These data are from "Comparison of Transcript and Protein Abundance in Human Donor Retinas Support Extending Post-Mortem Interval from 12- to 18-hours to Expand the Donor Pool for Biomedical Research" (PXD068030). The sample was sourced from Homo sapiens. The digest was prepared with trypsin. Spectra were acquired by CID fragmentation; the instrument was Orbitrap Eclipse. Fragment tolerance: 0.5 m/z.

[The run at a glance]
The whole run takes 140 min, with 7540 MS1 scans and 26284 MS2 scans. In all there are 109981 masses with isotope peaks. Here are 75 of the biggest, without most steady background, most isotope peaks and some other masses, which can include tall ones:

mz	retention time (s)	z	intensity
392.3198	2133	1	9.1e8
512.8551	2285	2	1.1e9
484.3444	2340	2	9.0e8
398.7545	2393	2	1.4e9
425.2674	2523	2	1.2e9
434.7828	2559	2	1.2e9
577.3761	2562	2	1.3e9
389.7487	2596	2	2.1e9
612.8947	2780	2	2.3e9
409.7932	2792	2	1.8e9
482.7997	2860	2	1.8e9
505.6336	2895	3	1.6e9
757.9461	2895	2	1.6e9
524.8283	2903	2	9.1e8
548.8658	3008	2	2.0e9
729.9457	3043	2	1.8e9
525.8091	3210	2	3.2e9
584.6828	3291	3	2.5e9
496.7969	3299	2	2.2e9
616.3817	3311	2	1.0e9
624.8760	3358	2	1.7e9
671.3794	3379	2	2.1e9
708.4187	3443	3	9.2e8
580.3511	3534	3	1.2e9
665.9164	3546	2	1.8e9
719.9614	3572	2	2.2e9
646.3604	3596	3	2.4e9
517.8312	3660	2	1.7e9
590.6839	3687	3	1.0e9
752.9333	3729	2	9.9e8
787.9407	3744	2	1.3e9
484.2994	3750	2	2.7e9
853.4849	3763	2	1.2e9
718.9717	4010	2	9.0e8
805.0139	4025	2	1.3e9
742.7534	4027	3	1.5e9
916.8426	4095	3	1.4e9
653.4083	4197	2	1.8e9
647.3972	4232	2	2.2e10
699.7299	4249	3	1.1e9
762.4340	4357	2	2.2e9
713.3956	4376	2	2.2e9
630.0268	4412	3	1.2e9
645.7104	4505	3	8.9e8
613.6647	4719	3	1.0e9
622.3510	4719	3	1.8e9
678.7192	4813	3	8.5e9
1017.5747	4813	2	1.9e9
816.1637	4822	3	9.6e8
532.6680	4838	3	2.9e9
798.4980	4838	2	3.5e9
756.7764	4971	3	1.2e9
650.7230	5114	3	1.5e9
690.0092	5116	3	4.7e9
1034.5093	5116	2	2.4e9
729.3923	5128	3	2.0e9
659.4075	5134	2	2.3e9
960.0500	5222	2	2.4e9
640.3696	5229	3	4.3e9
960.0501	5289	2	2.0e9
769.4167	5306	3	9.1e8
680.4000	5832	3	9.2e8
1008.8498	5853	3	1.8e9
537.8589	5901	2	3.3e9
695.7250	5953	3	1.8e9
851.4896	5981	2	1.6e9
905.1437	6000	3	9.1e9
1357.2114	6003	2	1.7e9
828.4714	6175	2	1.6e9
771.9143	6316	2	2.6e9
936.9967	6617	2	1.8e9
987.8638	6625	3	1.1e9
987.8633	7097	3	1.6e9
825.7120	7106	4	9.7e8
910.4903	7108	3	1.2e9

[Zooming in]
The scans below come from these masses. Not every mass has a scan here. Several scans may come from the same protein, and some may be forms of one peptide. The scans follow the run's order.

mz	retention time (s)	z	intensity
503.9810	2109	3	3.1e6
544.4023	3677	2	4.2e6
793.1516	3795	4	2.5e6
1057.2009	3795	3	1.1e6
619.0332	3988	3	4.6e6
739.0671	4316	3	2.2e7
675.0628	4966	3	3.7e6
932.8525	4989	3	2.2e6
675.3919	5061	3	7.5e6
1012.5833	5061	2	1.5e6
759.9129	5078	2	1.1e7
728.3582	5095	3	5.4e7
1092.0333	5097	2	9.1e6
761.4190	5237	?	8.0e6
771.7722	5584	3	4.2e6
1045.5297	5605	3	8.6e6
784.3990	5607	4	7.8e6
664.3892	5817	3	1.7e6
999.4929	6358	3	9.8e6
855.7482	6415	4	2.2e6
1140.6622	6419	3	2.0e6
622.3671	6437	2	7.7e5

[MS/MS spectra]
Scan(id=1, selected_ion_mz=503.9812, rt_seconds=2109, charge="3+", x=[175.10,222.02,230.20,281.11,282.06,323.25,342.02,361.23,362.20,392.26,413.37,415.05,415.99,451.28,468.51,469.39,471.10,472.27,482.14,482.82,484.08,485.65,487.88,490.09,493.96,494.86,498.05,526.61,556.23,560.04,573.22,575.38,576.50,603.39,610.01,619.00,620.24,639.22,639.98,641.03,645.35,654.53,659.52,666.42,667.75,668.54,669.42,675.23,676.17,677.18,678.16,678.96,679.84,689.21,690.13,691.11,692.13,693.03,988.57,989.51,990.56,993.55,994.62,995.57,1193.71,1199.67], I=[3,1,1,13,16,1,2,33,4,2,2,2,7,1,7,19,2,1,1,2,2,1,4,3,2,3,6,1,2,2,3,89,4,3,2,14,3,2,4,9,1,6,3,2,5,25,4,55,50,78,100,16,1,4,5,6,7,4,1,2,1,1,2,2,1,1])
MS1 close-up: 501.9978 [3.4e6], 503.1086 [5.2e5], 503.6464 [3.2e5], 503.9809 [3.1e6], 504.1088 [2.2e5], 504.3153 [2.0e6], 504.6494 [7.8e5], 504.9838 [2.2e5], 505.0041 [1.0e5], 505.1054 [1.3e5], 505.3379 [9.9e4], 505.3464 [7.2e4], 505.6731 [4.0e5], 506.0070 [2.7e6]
Best match: no reliable match

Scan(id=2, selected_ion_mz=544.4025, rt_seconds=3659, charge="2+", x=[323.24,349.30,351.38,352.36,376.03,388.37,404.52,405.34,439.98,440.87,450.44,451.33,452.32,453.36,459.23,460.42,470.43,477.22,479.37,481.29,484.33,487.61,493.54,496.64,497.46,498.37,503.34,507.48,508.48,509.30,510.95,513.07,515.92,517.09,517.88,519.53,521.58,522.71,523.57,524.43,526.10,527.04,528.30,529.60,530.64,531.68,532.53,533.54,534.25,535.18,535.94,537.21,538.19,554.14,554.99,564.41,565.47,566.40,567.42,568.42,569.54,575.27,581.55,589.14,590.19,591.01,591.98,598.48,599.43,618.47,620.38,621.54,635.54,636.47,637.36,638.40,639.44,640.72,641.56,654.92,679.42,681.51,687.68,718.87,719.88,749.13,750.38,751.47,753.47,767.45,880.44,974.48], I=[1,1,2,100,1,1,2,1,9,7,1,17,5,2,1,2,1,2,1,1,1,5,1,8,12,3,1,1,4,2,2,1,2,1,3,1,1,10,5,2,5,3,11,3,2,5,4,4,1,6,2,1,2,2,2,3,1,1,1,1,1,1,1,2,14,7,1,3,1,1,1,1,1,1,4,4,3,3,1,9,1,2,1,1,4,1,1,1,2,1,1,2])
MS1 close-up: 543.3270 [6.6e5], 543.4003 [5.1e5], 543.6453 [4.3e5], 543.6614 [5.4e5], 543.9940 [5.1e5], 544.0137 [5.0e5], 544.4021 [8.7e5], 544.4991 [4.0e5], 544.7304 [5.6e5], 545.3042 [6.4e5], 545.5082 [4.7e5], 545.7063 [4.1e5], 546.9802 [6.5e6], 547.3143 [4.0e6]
Best match: no confident match

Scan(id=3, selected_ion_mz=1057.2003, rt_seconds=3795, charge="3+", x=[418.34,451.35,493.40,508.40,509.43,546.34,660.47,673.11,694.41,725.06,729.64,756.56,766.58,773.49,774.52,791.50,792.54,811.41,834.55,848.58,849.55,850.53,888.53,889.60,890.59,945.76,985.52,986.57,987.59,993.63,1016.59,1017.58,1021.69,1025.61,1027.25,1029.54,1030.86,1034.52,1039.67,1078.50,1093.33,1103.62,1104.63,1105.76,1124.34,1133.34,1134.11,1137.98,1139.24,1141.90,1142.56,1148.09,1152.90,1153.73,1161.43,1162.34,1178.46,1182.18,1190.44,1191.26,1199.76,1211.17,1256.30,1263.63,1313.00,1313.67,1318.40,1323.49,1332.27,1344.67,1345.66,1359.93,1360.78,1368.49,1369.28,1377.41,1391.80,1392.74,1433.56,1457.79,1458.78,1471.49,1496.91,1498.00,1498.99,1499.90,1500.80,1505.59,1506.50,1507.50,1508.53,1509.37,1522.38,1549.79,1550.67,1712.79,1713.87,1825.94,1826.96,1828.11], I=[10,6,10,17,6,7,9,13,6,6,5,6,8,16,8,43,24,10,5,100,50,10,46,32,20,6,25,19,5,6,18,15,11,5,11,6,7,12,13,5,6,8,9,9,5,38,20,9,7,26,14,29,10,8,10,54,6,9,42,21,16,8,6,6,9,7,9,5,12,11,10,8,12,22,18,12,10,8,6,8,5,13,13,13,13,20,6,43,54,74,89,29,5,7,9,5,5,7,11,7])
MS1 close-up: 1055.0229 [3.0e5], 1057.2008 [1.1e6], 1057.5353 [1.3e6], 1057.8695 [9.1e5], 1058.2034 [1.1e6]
Best match: (+304.21)-IQNLDQSC(+57.02)QGTYIC(+57.02)QAHGPWGK(+304.21)
Conf.: near certain, 99%
Next best: -
Peak labels: {"b(1)": 418.34, "y(1)": 451.35, "y(6)^2+": 493.40, "y(2)": 508.40, "y(2) iso1": 509.43, "b(2)": 546.34, "b(3)": 660.47, "y(9)^2+": 673.11, "y(3)": 694.41, "y(10)^2+": 729.64, "b(4)-NH3": 756.56, "b(11)-H2O^2+": 766.58, "b(4)": 773.49, "y(4)": 791.50, "y(4) iso1": 792.54, "y(11)^2+": 811.41, "y(5)": 848.58, "y(5) iso1": 849.55, "b(5)": 888.53, "b(5) iso1": 889.60, "y(6)": 985.52, "y(6) iso1": 986.57, "b(14)^2+": 993.63, "b(6)": 1016.59, "y(7)-NH3": 1039.67, "b(7)": 1103.62, "y(17)^2+": 1141.90, "b(17)^2+": 1161.43, "b(18)^2+": 1190.44, "b(8)": 1263.63, "y(20)^2+": 1313.00, "y(9)": 1344.67, "y(9) iso1": 1345.66, "b(9)": 1391.80, "b(9) iso1": 1392.74, "y(10)": 1457.79, "y(10) iso1": 1458.78, "b(11)": 1549.79, "b(12)": 1712.79, "b(12) iso1": 1713.87, "b(13)": 1825.94}

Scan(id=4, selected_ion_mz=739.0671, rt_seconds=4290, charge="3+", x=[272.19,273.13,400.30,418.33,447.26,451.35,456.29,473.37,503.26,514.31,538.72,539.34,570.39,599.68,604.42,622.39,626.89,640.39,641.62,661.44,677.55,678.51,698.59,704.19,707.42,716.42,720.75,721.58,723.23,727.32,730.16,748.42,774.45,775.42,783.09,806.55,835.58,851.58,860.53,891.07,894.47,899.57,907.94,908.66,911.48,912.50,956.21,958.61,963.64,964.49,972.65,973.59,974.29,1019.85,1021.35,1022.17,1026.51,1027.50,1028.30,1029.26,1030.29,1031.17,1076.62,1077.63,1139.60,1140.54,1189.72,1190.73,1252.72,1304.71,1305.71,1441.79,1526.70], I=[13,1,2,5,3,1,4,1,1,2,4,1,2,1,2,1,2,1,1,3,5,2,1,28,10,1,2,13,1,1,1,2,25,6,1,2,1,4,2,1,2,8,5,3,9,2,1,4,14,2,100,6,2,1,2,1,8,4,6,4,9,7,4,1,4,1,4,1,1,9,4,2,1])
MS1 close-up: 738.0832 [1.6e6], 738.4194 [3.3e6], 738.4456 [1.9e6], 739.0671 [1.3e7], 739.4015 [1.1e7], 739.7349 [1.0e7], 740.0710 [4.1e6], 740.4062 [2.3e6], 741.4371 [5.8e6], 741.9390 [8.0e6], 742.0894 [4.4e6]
Best match: (+304.21)-IWGSSQLIDHPYLEPR
Conf.: near certain, 99%
Next best: -
Peak labels: {"y(2)": 272.19, "b(1)": 418.33, "y(7)^2+": 456.29, "b(2)": 604.42, "y(10)^2+": 626.89, "b(3)": 661.44, "y(5)": 677.55, "y(5) iso1": 678.51, "b(10)^2+": 721.58, "y(6)": 774.45, "y(6) iso1": 775.42, "b(12)^2+": 851.58, "b(13)^2+": 907.94, "y(7)": 911.48, "y(7) iso1": 912.50, "b(14)-H2O^2+ or b(6)": 963.64, "b(14)^2+": 972.65, "y(8)": 1026.51, "y(8) iso1": 1027.50, "b(7)": 1076.62, "b(7) iso1": 1077.63, "y(9)": 1139.60, "y(9) iso1": 1140.54, "b(8)": 1189.72, "b(8) iso1": 1190.73, "y(10)": 1252.72, "b(9)": 1304.71, "b(9) iso1": 1305.71, "b(10)": 1441.79}

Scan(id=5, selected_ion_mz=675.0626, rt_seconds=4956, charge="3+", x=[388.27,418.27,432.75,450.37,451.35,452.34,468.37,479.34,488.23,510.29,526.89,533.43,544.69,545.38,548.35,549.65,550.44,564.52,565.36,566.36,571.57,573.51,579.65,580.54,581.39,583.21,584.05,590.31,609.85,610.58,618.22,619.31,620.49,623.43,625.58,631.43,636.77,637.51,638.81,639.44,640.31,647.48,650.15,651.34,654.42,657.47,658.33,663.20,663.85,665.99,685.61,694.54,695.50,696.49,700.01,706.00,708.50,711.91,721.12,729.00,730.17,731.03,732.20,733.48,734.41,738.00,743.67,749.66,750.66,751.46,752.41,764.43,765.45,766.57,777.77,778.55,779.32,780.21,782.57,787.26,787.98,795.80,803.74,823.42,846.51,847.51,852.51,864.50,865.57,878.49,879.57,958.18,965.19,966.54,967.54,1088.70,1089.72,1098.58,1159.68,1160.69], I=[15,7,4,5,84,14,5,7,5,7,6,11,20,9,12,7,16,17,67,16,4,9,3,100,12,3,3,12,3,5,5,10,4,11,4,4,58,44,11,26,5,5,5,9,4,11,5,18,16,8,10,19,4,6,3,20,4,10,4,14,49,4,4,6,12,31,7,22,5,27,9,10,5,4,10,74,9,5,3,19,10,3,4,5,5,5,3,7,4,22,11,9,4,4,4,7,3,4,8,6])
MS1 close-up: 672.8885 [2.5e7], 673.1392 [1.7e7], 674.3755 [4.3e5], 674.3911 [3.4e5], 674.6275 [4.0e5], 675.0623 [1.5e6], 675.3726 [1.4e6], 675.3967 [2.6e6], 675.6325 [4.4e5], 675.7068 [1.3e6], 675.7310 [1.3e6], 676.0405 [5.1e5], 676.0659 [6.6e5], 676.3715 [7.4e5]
Best match: (+304.21)-LFPDTPLALDANK(+304.21)
Conf.: near certain, 99%
Next best: -
Peak labels: {"b(1)": 418.27, "y(1)": 451.35, "y(1) iso1": 452.34, "y(6)^2+": 468.37, "y(2)-NH3 or b(2)-NH3": 548.35, "y(8)-H2O^2+": 564.52, "y(2) or b(2)": 565.36, "y(8)^2+": 573.51, "b(8)^2+": 580.54, "b(9)^2+": 636.77, "b(10)-H2O^2+": 685.61, "b(10)^2+": 694.54, "y(11)^2+ or b(11)^2+": 730.17, "y(4)-NH3": 734.41, "y(4)": 751.46, "y(4) iso1": 752.41, "b(12)^2+": 787.26, "y(5)-H2O": 846.51, "y(5)": 864.50, "y(5) iso1": 865.57, "b(5)": 878.49, "b(5) iso1": 879.57, "b(7)": 1088.70, "b(7) iso1": 1089.72, "b(8)": 1159.68, "b(8) iso1": 1160.69}

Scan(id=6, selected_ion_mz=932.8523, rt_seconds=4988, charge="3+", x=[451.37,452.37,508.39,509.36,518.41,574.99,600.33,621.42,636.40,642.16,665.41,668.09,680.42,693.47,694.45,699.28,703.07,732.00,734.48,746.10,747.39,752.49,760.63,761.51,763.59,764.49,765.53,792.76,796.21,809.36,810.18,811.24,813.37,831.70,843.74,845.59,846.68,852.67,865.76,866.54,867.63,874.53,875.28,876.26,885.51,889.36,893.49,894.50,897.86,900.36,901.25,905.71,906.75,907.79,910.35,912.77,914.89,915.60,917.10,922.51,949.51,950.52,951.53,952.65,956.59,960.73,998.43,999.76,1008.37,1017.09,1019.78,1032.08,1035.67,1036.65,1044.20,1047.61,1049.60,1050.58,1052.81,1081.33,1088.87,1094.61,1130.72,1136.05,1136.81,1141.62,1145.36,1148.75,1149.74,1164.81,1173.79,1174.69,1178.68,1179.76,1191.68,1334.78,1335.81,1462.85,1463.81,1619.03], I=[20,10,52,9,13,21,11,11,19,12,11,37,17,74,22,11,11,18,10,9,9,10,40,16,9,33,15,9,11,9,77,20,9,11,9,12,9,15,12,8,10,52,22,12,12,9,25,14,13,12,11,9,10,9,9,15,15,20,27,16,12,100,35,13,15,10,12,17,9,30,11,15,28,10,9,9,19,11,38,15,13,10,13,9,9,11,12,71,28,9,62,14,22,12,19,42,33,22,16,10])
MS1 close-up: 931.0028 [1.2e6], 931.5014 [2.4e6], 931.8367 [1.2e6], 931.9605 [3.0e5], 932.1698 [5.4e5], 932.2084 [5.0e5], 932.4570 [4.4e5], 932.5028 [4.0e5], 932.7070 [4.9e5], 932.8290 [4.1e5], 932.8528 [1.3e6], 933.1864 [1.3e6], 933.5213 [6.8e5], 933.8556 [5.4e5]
Best match: (+304.21)-TSTASGLLLWQGVEVGEAGQGK(+304.21)
Conf.: near certain, 99%
Next best: -
Peak labels: {"y(1)": 451.37, "y(2)": 508.39, "y(2) iso1": 509.36, "y(3)": 636.40, "b(4)": 665.41, "y(11)^2+": 668.09, "y(4)": 693.47, "y(4) iso1": 694.45, "y(12)^2+ or b(11)^2+": 732.00, "b(5)-H2O": 734.48, "b(5)": 752.49, "b(12)^2+": 760.63, "y(5)": 764.49, "y(5) iso1": 765.53, "b(13)^2+": 810.18, "b(14)^2+": 874.53, "y(6)": 893.49, "y(6) iso1": 894.50, "b(7)": 922.51, "y(7)": 950.52, "y(7) iso1": 951.53, "b(17)^2+": 1017.09, "b(8)": 1035.67, "b(8) iso1": 1036.65, "y(8)": 1049.60, "y(8) iso1": 1050.58, "b(18)^2+": 1052.81, "b(19)^2+": 1081.33, "b(9)-H2O": 1130.72, "b(20)^2+": 1145.36, "b(9)": 1148.75, "b(9) iso1": 1149.74, "b(21)-H2O^2+": 1164.81, "b(21)^2+": 1173.79, "y(9)": 1178.68, "y(9) iso1": 1179.76, "y(11) or b(10)": 1334.78, "y(12) or b(11)": 1462.85, "b(13)": 1619.03}

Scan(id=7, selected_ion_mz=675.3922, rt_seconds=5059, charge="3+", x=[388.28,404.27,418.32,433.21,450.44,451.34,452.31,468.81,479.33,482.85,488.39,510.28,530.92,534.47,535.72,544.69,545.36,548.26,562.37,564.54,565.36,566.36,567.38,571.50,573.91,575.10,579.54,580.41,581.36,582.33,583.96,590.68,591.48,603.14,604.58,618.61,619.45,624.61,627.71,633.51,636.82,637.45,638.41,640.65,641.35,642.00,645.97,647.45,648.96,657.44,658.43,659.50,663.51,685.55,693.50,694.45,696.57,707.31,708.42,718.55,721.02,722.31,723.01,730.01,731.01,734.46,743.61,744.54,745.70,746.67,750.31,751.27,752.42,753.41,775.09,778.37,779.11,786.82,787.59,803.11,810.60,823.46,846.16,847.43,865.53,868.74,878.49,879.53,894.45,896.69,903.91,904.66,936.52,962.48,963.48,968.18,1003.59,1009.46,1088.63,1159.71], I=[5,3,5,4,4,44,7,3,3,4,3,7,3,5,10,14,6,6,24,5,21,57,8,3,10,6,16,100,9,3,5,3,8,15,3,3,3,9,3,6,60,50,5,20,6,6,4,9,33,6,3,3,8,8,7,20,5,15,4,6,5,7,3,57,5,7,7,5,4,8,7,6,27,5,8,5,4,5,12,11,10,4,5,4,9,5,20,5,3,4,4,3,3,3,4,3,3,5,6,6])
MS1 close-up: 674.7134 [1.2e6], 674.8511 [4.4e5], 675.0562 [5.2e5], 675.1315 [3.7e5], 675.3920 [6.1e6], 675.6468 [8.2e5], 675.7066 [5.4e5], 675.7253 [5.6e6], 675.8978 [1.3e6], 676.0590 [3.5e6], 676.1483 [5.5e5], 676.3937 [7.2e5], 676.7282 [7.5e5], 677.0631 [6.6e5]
Relative to scan 5, the neutral mass is about 0.99 Da heavier. Shared peaks include scan 5's b(8), b(8)^2+, b(9)^2+, b(10)^2+, b(12)^2+, y(1), y(6)^2+ and y(8)^2+.
Best match: (+304.21)-LFPDTPLALDAN(+0.98)K(+304.21)
Conf.: near certain, 99%
Next best: -
Peak labels: {"b(1)": 418.32, "y(1)": 451.34, "y(1) iso1": 452.31, "y(6)^2+": 468.81, "b(7)-H2O^2+": 535.72, "b(7)^2+": 544.69, "b(2)": 565.36, "y(2)": 566.36, "y(2) iso1": 567.38, "y(8)^2+": 573.91, "b(8)^2+": 580.41, "y(9)^2+": 624.61, "b(9)^2+": 636.82, "y(3)": 637.45, "y(3) iso1": 638.41, "b(10)^2+": 694.45, "b(11)^2+": 730.01, "y(4)": 752.42, "y(4) iso1": 753.41, "b(12)^2+": 787.59, "y(5)": 865.53, "b(5)": 878.49, "b(5) iso1": 879.53, "y(6)": 936.52, "b(7)": 1088.63, "b(8)": 1159.71}

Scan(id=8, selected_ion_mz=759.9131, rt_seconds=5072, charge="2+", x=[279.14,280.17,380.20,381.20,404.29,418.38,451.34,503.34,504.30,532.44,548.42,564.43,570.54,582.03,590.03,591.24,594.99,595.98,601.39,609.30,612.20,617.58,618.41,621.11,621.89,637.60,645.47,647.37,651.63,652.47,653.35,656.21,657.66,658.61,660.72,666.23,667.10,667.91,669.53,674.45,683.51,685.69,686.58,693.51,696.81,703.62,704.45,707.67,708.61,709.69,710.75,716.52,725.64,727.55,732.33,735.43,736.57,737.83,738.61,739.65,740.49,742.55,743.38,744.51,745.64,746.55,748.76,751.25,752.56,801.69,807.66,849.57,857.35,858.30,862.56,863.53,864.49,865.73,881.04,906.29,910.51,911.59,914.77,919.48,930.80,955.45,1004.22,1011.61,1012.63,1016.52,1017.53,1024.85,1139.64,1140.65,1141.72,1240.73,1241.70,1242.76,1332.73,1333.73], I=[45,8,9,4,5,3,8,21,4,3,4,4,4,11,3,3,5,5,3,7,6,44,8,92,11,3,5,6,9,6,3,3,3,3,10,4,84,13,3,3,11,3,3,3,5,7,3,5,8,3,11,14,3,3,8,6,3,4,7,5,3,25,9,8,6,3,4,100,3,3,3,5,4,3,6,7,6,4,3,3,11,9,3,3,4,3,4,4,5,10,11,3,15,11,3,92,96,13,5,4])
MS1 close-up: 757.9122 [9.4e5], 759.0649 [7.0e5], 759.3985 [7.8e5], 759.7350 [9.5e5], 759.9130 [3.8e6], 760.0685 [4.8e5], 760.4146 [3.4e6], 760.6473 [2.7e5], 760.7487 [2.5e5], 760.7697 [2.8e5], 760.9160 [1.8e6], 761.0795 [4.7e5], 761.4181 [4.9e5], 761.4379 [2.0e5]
Best match: (+304.21)-VVPYFTQTPY
Conf.: near certain, 99%
Next best: -
Peak labels: {"y(2)": 279.14, "y(3)": 380.20, "b(1)": 404.29, "b(2)": 503.34, "b(2) iso1": 504.30, "y(5)-H2O": 591.24, "y(5)": 609.30, "a(4)": 735.43, "parent-H2O^2+": 751.25, "b(5)": 910.51, "y(7)": 919.48, "b(6)": 1011.61, "y(8)": 1016.52, "b(7)": 1139.64, "b(7) iso1": 1140.65, "b(8)": 1240.73}

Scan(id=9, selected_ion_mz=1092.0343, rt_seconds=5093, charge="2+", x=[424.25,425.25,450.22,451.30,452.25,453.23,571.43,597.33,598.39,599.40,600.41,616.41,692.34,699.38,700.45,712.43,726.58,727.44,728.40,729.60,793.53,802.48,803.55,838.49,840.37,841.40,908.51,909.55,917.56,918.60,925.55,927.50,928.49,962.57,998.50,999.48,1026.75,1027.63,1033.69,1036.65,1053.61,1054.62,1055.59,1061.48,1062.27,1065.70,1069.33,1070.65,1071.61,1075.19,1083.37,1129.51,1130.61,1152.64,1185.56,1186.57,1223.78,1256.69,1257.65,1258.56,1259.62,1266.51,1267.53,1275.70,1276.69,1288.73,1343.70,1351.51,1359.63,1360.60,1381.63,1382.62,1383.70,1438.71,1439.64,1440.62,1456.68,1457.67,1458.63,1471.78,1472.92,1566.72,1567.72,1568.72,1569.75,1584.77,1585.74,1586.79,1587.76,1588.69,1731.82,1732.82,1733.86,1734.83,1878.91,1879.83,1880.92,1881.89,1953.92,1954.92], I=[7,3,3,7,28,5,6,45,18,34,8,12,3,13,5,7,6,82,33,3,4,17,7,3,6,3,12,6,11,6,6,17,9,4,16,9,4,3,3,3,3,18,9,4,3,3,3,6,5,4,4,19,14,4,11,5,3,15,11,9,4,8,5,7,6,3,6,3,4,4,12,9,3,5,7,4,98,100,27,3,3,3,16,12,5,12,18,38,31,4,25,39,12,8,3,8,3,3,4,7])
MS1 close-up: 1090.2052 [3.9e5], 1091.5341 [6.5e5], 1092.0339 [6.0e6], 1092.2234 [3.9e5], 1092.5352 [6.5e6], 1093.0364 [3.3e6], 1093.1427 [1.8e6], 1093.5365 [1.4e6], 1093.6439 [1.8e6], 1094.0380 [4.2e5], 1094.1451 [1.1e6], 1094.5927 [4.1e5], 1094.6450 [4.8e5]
Best match: (+304.21)-FFQPTEMASQDFFQR
Conf.: near certain, 99%
Next best: -
Peak labels: {"a(1)": 424.25, "y(3)": 450.22, "b(1)": 452.25, "b(1) iso1": 453.23, "a(2)": 571.43, "y(4)": 597.33, "y(4) iso1": 598.39, "b(2)": 599.40, "b(2) iso1": 600.41, "a(3)": 699.38, "y(5)": 712.43, "b(3)": 727.44, "b(3) iso1": 728.40, "y(6)": 840.37, "y(6) iso1": 841.40, "b(5)-NH3": 908.51, "b(5)": 925.55, "y(7)": 927.50, "y(7) iso1": 928.49, "y(8)": 998.50, "y(8) iso1": 999.48, "b(6)-H2O": 1036.65, "b(6)": 1054.62, "b(6) iso1": 1055.59, "y(9)": 1129.51, "y(9) iso1": 1130.61, "b(7)": 1185.56, "b(7) iso1": 1186.57, "b(8)": 1256.69, "b(8) iso1": 1257.65, "y(10)": 1258.56, "y(10) iso1": 1259.62, "b(9)": 1343.70, "y(11)": 1359.63, "y(11) iso1": 1360.60, "y(12)-H2O": 1438.71, "y(12)-NH3": 1439.64, "y(12)-NH3 iso1": 1440.62, "y(12)": 1456.68, "y(12) iso1": 1457.67, "b(10)": 1471.78, "b(10) iso1": 1472.92, "y(13)-H2O": 1566.72, "y(13)-NH3": 1567.72, "y(13)": 1584.77, "b(11)": 1586.79, "b(11) iso1": 1587.76, "y(14)": 1731.82, "b(12)": 1733.86, "b(12) iso1": 1734.83, "b(13)": 1880.92, "b(13) iso1": 1881.89}

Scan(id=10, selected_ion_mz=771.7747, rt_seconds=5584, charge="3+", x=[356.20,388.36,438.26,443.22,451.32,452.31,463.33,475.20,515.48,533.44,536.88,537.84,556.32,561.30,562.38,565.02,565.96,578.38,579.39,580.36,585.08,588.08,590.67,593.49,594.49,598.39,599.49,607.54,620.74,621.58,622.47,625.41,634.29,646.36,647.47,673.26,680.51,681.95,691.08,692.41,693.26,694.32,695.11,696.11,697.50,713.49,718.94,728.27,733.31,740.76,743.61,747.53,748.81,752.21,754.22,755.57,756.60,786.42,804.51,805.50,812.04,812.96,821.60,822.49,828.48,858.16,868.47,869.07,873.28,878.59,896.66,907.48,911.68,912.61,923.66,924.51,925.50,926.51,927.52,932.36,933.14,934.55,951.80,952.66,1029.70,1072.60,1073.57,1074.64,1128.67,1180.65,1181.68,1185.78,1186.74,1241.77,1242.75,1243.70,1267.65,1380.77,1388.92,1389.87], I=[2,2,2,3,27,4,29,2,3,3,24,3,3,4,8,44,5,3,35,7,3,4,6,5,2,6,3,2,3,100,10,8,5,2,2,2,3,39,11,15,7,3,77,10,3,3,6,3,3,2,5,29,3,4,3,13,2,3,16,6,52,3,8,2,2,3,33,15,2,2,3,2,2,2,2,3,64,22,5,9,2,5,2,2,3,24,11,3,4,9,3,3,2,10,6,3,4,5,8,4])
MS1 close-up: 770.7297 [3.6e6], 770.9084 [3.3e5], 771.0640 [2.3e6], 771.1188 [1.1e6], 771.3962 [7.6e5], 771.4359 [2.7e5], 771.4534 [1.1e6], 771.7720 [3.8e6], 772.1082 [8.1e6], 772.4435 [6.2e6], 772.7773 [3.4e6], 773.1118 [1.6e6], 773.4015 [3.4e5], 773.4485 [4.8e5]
Best match: (+304.21)-LDISAPQVIFPDDFK(+304.21)
Conf.: near certain, 99%
Next best: -
Peak labels: {"y(1)": 451.32, "y(1) iso1": 452.31, "y(5)^2+": 463.33, "b(2)": 533.44, "y(6)^2+": 536.88, "b(8)^2+": 565.02, "y(7)^2+": 593.49, "y(2)": 598.39, "y(2) iso1": 599.49, "b(9)^2+": 621.58, "b(3)": 646.36, "b(10)^2+": 695.11, "y(3)": 713.49, "y(10)^2+": 755.57, "b(5)": 804.51, "b(5) iso1": 805.50, "y(4)": 828.48, "y(5)-H2O": 907.48, "y(5)": 925.50, "y(5) iso1": 926.51, "b(14)^2+": 932.36, "b(7)": 1029.70, "y(6)": 1072.60, "y(6) iso1": 1073.57, "b(8)": 1128.67, "b(9)": 1241.77, "b(9) iso1": 1242.75, "b(10)": 1388.92, "b(10) iso1": 1389.87}

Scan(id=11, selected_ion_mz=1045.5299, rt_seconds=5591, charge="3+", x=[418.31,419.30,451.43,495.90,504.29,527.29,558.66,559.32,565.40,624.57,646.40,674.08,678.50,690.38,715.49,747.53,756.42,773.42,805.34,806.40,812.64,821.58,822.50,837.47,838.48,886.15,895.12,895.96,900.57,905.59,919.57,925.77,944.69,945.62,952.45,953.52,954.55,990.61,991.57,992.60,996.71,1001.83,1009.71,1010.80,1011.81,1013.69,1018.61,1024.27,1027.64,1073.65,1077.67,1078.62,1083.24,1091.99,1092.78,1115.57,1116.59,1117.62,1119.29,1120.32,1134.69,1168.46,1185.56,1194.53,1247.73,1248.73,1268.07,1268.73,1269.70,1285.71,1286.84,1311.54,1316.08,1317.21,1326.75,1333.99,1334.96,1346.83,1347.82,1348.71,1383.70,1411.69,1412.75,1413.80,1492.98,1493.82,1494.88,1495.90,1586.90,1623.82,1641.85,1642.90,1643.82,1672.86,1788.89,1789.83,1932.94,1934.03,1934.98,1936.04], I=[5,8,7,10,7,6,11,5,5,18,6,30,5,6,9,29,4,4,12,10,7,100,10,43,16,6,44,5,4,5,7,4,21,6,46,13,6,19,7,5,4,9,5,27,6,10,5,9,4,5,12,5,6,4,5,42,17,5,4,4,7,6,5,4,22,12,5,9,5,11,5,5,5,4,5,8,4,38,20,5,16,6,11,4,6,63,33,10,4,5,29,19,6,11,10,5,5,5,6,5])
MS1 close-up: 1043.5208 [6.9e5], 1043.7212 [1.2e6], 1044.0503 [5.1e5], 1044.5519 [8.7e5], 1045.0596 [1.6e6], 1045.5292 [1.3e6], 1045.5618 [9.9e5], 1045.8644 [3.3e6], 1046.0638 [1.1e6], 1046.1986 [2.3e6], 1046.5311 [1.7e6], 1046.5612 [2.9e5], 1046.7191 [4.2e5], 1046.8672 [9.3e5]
Best match: (+304.21)-VLEC(+57.02)LASGIVM(+15.99)PDGSGIYDPC(+57.02)EK(+304.21)
Conf.: near certain, 99%
Next best: -
Peak labels: {"y(4)^2+": 419.30, "y(1)": 451.43, "b(6)^2+": 495.90, "b(9)^2+": 624.57, "b(3)": 646.40, "b(10)^2+": 674.08, "y(10)^2+": 715.49, "b(11)^2+": 747.53, "y(12)^2+": 821.58, "y(4)": 837.47, "y(4) iso1": 838.48, "y(13)^2+": 895.12, "b(5)": 919.57, "y(14)^2+": 944.69, "y(5)": 952.45, "y(5) iso1": 953.52, "b(6)": 990.61, "b(6) iso1": 991.57, "b(17)-H2O^2+": 1001.83, "b(17)^2+": 1010.80, "b(7)": 1077.67, "b(7) iso1": 1078.62, "b(18)^2+": 1091.99, "y(6)": 1115.57, "y(6) iso1": 1116.59, "b(8)": 1134.69, "b(9)": 1247.73, "b(9) iso1": 1248.73, "y(8)-NH3": 1268.73, "y(8)-NH3 iso1": 1269.70, "y(8)": 1285.71, "y(8) iso1": 1286.84, "b(10)": 1346.83, "b(10) iso1": 1347.82, "y(10)-H2O": 1411.69, "y(10)-NH3": 1412.75, "y(10)-NH3 iso1": 1413.80, "b(11)": 1493.82, "b(11) iso1": 1494.88, "y(12)-H2O": 1623.82, "y(12)": 1641.85, "y(12) iso1": 1642.90, "y(13)": 1788.89, "y(13) iso1": 1789.83}

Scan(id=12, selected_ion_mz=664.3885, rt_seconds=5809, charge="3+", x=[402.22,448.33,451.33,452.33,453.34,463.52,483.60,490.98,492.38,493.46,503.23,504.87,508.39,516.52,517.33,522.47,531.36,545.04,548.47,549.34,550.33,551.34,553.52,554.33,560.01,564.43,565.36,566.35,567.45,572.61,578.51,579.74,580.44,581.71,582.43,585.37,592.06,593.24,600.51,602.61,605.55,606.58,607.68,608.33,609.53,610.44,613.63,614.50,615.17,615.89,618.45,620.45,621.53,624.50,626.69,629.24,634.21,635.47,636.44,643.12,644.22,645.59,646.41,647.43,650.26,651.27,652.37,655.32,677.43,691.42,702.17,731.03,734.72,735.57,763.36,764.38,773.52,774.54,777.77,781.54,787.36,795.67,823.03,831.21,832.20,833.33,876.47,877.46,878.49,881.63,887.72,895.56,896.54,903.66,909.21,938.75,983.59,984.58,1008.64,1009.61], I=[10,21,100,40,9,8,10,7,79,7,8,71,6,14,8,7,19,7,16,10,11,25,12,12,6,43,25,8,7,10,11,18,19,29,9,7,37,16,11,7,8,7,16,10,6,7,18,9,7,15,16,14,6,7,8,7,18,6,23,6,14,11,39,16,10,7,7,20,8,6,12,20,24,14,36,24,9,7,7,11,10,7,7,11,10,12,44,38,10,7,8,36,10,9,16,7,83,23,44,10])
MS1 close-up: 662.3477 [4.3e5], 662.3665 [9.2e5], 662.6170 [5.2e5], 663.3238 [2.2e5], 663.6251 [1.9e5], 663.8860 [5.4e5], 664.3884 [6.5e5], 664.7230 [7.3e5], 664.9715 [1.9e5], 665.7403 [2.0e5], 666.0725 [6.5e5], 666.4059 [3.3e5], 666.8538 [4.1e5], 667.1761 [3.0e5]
Best match: (+304.21)-LLSYNLPLELENLR
Conf.: near certain, 99%
Next best: -
Peak labels: {"y(3)": 402.22, "y(8)^2+": 492.38, "y(4)": 531.36, "b(7)^2+": 553.52, "b(3)": 618.45, "y(12)^2+ or b(10)^2+": 731.03, "y(6)": 773.52, "b(4)": 781.54, "b(5)": 895.56, "b(5) iso1": 896.54, "b(13)^2+": 909.21, "y(8)": 983.59, "y(8) iso1": 984.58, "b(6)": 1008.64, "b(6) iso1": 1009.61}

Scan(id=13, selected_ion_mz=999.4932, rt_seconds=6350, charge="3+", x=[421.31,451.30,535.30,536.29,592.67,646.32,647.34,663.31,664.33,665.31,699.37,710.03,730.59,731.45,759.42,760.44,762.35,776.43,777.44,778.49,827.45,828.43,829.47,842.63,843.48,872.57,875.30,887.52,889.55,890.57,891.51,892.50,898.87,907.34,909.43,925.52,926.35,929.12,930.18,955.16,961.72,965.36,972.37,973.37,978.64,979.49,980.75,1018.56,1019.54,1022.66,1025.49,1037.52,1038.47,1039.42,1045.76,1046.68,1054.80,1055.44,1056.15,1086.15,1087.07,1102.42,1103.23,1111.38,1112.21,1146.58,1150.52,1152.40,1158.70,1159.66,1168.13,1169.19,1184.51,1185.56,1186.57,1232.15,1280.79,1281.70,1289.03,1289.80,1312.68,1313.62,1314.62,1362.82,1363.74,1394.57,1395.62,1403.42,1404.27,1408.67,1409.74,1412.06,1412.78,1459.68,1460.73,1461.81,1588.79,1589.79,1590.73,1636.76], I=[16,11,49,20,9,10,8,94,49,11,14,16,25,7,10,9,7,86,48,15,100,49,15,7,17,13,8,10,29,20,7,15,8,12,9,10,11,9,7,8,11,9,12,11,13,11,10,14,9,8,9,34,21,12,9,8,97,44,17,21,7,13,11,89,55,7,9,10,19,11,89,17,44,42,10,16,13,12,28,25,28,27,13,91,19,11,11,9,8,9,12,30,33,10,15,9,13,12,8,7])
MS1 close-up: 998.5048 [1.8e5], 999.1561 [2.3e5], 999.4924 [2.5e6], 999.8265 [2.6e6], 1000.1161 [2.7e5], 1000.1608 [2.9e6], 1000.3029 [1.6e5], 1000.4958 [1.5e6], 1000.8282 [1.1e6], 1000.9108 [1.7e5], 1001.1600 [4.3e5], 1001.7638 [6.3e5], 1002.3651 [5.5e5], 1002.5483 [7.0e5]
Best match: (+304.21)-SC(+57.02)FQPLFQFEDM(+15.99)QEIIQNFVR
Conf.: near certain, 99%
Next best: -
Peak labels: {"y(3)": 421.31, "y(4)": 535.30, "y(4) iso1": 536.29, "y(5)-NH3": 646.32, "y(5)": 663.31, "y(5) iso1": 664.33, "b(3)": 699.37, "y(6)-NH3": 759.42, "y(6)": 776.43, "y(6) iso1": 777.44, "b(4)": 827.45, "b(4) iso1": 828.43, "y(7)": 889.55, "y(7) iso1": 890.57, "y(14)^2+ or b(5)-NH3": 907.34, "y(15)^2+": 980.75, "y(8)": 1018.56, "b(6)": 1037.52, "b(6) iso1": 1038.47, "b(14)^2+": 1054.80, "b(15)^2+": 1111.38, "y(9)": 1146.58, "b(16)-H2O^2+": 1158.70, "b(7)": 1184.51, "b(8)": 1312.68, "b(8) iso1": 1313.62, "y(11)": 1408.67, "b(9)": 1459.68, "b(10)": 1588.79, "b(10) iso1": 1589.79}

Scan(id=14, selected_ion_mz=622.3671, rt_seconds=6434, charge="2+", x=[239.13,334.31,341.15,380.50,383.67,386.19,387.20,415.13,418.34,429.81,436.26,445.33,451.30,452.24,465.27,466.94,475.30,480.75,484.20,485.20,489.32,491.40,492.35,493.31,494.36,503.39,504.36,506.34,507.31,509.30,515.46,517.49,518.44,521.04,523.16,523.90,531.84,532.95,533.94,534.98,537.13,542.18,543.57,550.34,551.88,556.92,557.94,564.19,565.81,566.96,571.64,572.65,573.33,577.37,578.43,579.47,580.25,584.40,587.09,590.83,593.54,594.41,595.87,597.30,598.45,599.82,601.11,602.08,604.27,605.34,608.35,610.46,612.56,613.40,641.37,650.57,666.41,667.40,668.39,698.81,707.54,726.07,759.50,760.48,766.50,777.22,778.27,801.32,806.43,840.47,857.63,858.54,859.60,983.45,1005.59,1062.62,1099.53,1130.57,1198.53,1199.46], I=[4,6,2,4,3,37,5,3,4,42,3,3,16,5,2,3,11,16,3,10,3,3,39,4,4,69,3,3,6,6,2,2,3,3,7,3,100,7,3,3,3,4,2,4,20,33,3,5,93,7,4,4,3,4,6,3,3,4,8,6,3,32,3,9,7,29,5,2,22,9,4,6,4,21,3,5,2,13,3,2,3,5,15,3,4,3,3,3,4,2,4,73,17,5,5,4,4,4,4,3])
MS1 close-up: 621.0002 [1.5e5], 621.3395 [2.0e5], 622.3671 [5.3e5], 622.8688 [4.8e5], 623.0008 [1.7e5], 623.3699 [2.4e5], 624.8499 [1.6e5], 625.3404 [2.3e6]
Best match: (+304.21)-VELLVFGY
Conf.: very likely, 90%
Next best: -
Peak labels: {"y(2)": 239.13, "y(3)": 386.19, "y(3) iso1": 387.20, "y(4)": 485.20, "parent-H2O^2+": 613.40, "b(4)": 759.50, "b(4) iso1": 760.48, "b(5)": 858.54, "b(5) iso1": 859.60, "b(6)": 1005.59, "b(7)": 1062.62}

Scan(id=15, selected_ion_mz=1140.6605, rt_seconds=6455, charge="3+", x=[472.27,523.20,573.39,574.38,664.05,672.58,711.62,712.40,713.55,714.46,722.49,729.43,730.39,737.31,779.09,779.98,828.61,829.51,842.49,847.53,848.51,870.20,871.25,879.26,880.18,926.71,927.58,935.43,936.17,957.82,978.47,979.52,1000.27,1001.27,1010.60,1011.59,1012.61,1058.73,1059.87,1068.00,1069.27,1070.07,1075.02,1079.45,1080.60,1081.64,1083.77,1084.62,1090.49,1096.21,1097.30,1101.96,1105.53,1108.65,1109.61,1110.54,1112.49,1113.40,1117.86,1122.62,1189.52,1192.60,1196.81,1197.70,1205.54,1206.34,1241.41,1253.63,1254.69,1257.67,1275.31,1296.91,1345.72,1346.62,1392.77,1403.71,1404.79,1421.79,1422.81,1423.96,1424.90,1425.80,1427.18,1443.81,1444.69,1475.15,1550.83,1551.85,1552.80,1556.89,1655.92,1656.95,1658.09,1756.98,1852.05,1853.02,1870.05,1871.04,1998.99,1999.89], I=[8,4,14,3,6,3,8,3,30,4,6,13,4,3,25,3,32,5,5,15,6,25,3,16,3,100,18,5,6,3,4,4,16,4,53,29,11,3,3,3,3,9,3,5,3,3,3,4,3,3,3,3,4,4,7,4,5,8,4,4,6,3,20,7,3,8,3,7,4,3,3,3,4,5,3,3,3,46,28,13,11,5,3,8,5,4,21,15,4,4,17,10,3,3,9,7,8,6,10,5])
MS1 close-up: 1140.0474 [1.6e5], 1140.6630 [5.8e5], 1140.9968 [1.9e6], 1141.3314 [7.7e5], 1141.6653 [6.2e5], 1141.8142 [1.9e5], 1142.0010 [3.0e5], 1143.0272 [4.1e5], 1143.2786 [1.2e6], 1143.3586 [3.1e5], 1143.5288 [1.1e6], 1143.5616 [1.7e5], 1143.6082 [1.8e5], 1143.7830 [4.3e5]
Best match: (+304.21)-VLGSSVPLEASVLVTIEPAGSVPALGVTPTVR
Conf.: near certain, 99%
Next best: -
Peak labels: {"y(4)": 472.27, "y(5)": 573.39, "y(7)": 729.43, "b(13)^2+": 779.09, "b(14)^2+": 828.61, "y(8)": 842.49, "b(6)": 847.53, "b(6) iso1": 848.51, "b(15)^2+": 879.26, "b(16)-H2O^2+": 926.71, "b(17)^2+": 1000.27, "y(10)": 1010.60, "y(10) iso1": 1011.59, "y(11)": 1109.61, "y(11) iso1": 1110.54, "y(23)^2+": 1117.86, "y(12) or b(22)-H2O^2+": 1196.81, "y(13)": 1253.63, "y(13) iso1": 1254.69, "b(10)": 1257.67, "y(15)-NH3": 1404.79, "y(15)": 1421.79, "y(15) iso1": 1422.81, "b(12)": 1443.81, "b(12) iso1": 1444.69, "y(16)": 1550.83, "y(16) iso1": 1551.85, "b(13)": 1556.89, "b(14)": 1655.92, "b(14) iso1": 1656.95, "b(15)": 1756.98, "b(16)-H2O": 1852.05, "b(16)-H2O iso1": 1853.02, "b(16)": 1870.05, "b(16) iso1": 1871.04}

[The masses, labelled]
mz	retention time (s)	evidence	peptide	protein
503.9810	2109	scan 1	unknown	-
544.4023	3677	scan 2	unknown	-
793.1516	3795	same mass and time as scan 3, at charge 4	(+304.21)-IQNLDQSC(+57.02)QGTYIC(+57.02)QAHGPWGK(+304.21)	HSPG2
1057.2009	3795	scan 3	(+304.21)-IQNLDQSC(+57.02)QGTYIC(+57.02)QAHGPWGK(+304.21)	HSPG2
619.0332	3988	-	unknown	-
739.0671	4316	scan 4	(+304.21)-IWGSSQLIDHPYLEPR	PTPA
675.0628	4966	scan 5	(+304.21)-LFPDTPLALDANK(+304.21)	ILF3
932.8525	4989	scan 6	(+304.21)-TSTASGLLLWQGVEVGEAGQGK(+304.21)	HSPG2
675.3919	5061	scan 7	(+304.21)-LFPDTPLALDAN(+0.98)K(+304.21)	ILF3
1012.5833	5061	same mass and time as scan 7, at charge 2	(+304.21)-LFPDTPLALDAN(+0.98)K(+304.21)	ILF3
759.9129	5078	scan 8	(+304.21)-VVPYFTQTPY	HSPG2
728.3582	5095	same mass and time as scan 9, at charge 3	(+304.21)-FFQPTEMASQDFFQR	AP2A2
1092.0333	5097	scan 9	(+304.21)-FFQPTEMASQDFFQR	AP2A2
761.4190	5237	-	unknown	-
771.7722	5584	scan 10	(+304.21)-LDISAPQVIFPDDFK(+304.21)	VPS13D
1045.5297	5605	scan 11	(+304.21)-VLEC(+57.02)LASGIVM(+15.99)PDGSGIYDPC(+57.02)EK(+304.21)	ILF3
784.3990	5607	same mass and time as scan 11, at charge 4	(+304.21)-VLEC(+57.02)LASGIVM(+15.99)PDGSGIYDPC(+57.02)EK(+304.21)	ILF3
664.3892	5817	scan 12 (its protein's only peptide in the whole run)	(+304.21)-LLSYNLPLELENLR	CHKA (rests on one peptide)
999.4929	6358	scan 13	(+304.21)-SC(+57.02)FQPLFQFEDM(+15.99)QEIIQNFVR	NDRG2
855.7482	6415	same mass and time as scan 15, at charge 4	(+304.21)-VLGSSVPLEASVLVTIEPAGSVPALGVTPTVR	HSPG2
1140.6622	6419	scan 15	(+304.21)-VLGSSVPLEASVLVTIEPAGSVPALGVTPTVR	HSPG2
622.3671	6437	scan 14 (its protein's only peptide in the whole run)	(+304.21)-VELLVFGY	SFSWAP (rests on one peptide)

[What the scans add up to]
- Scans 3, 6, 8 and 15: 4 peptides of Basement membrane-specific heparan sulfate proteoglycan core protein (HSPG2, P98160). These scans cover residues 2409-2440, 3453-3474, 3662-3671 and 4236-4257 of its 4391 residues.
- Scans 5, 7 and 11: 2 peptides of Interleukin enhancer-binding factor 3 (ILF3, Q12906). These scans cover residues 275-297 and 588-600 of its 894 residues.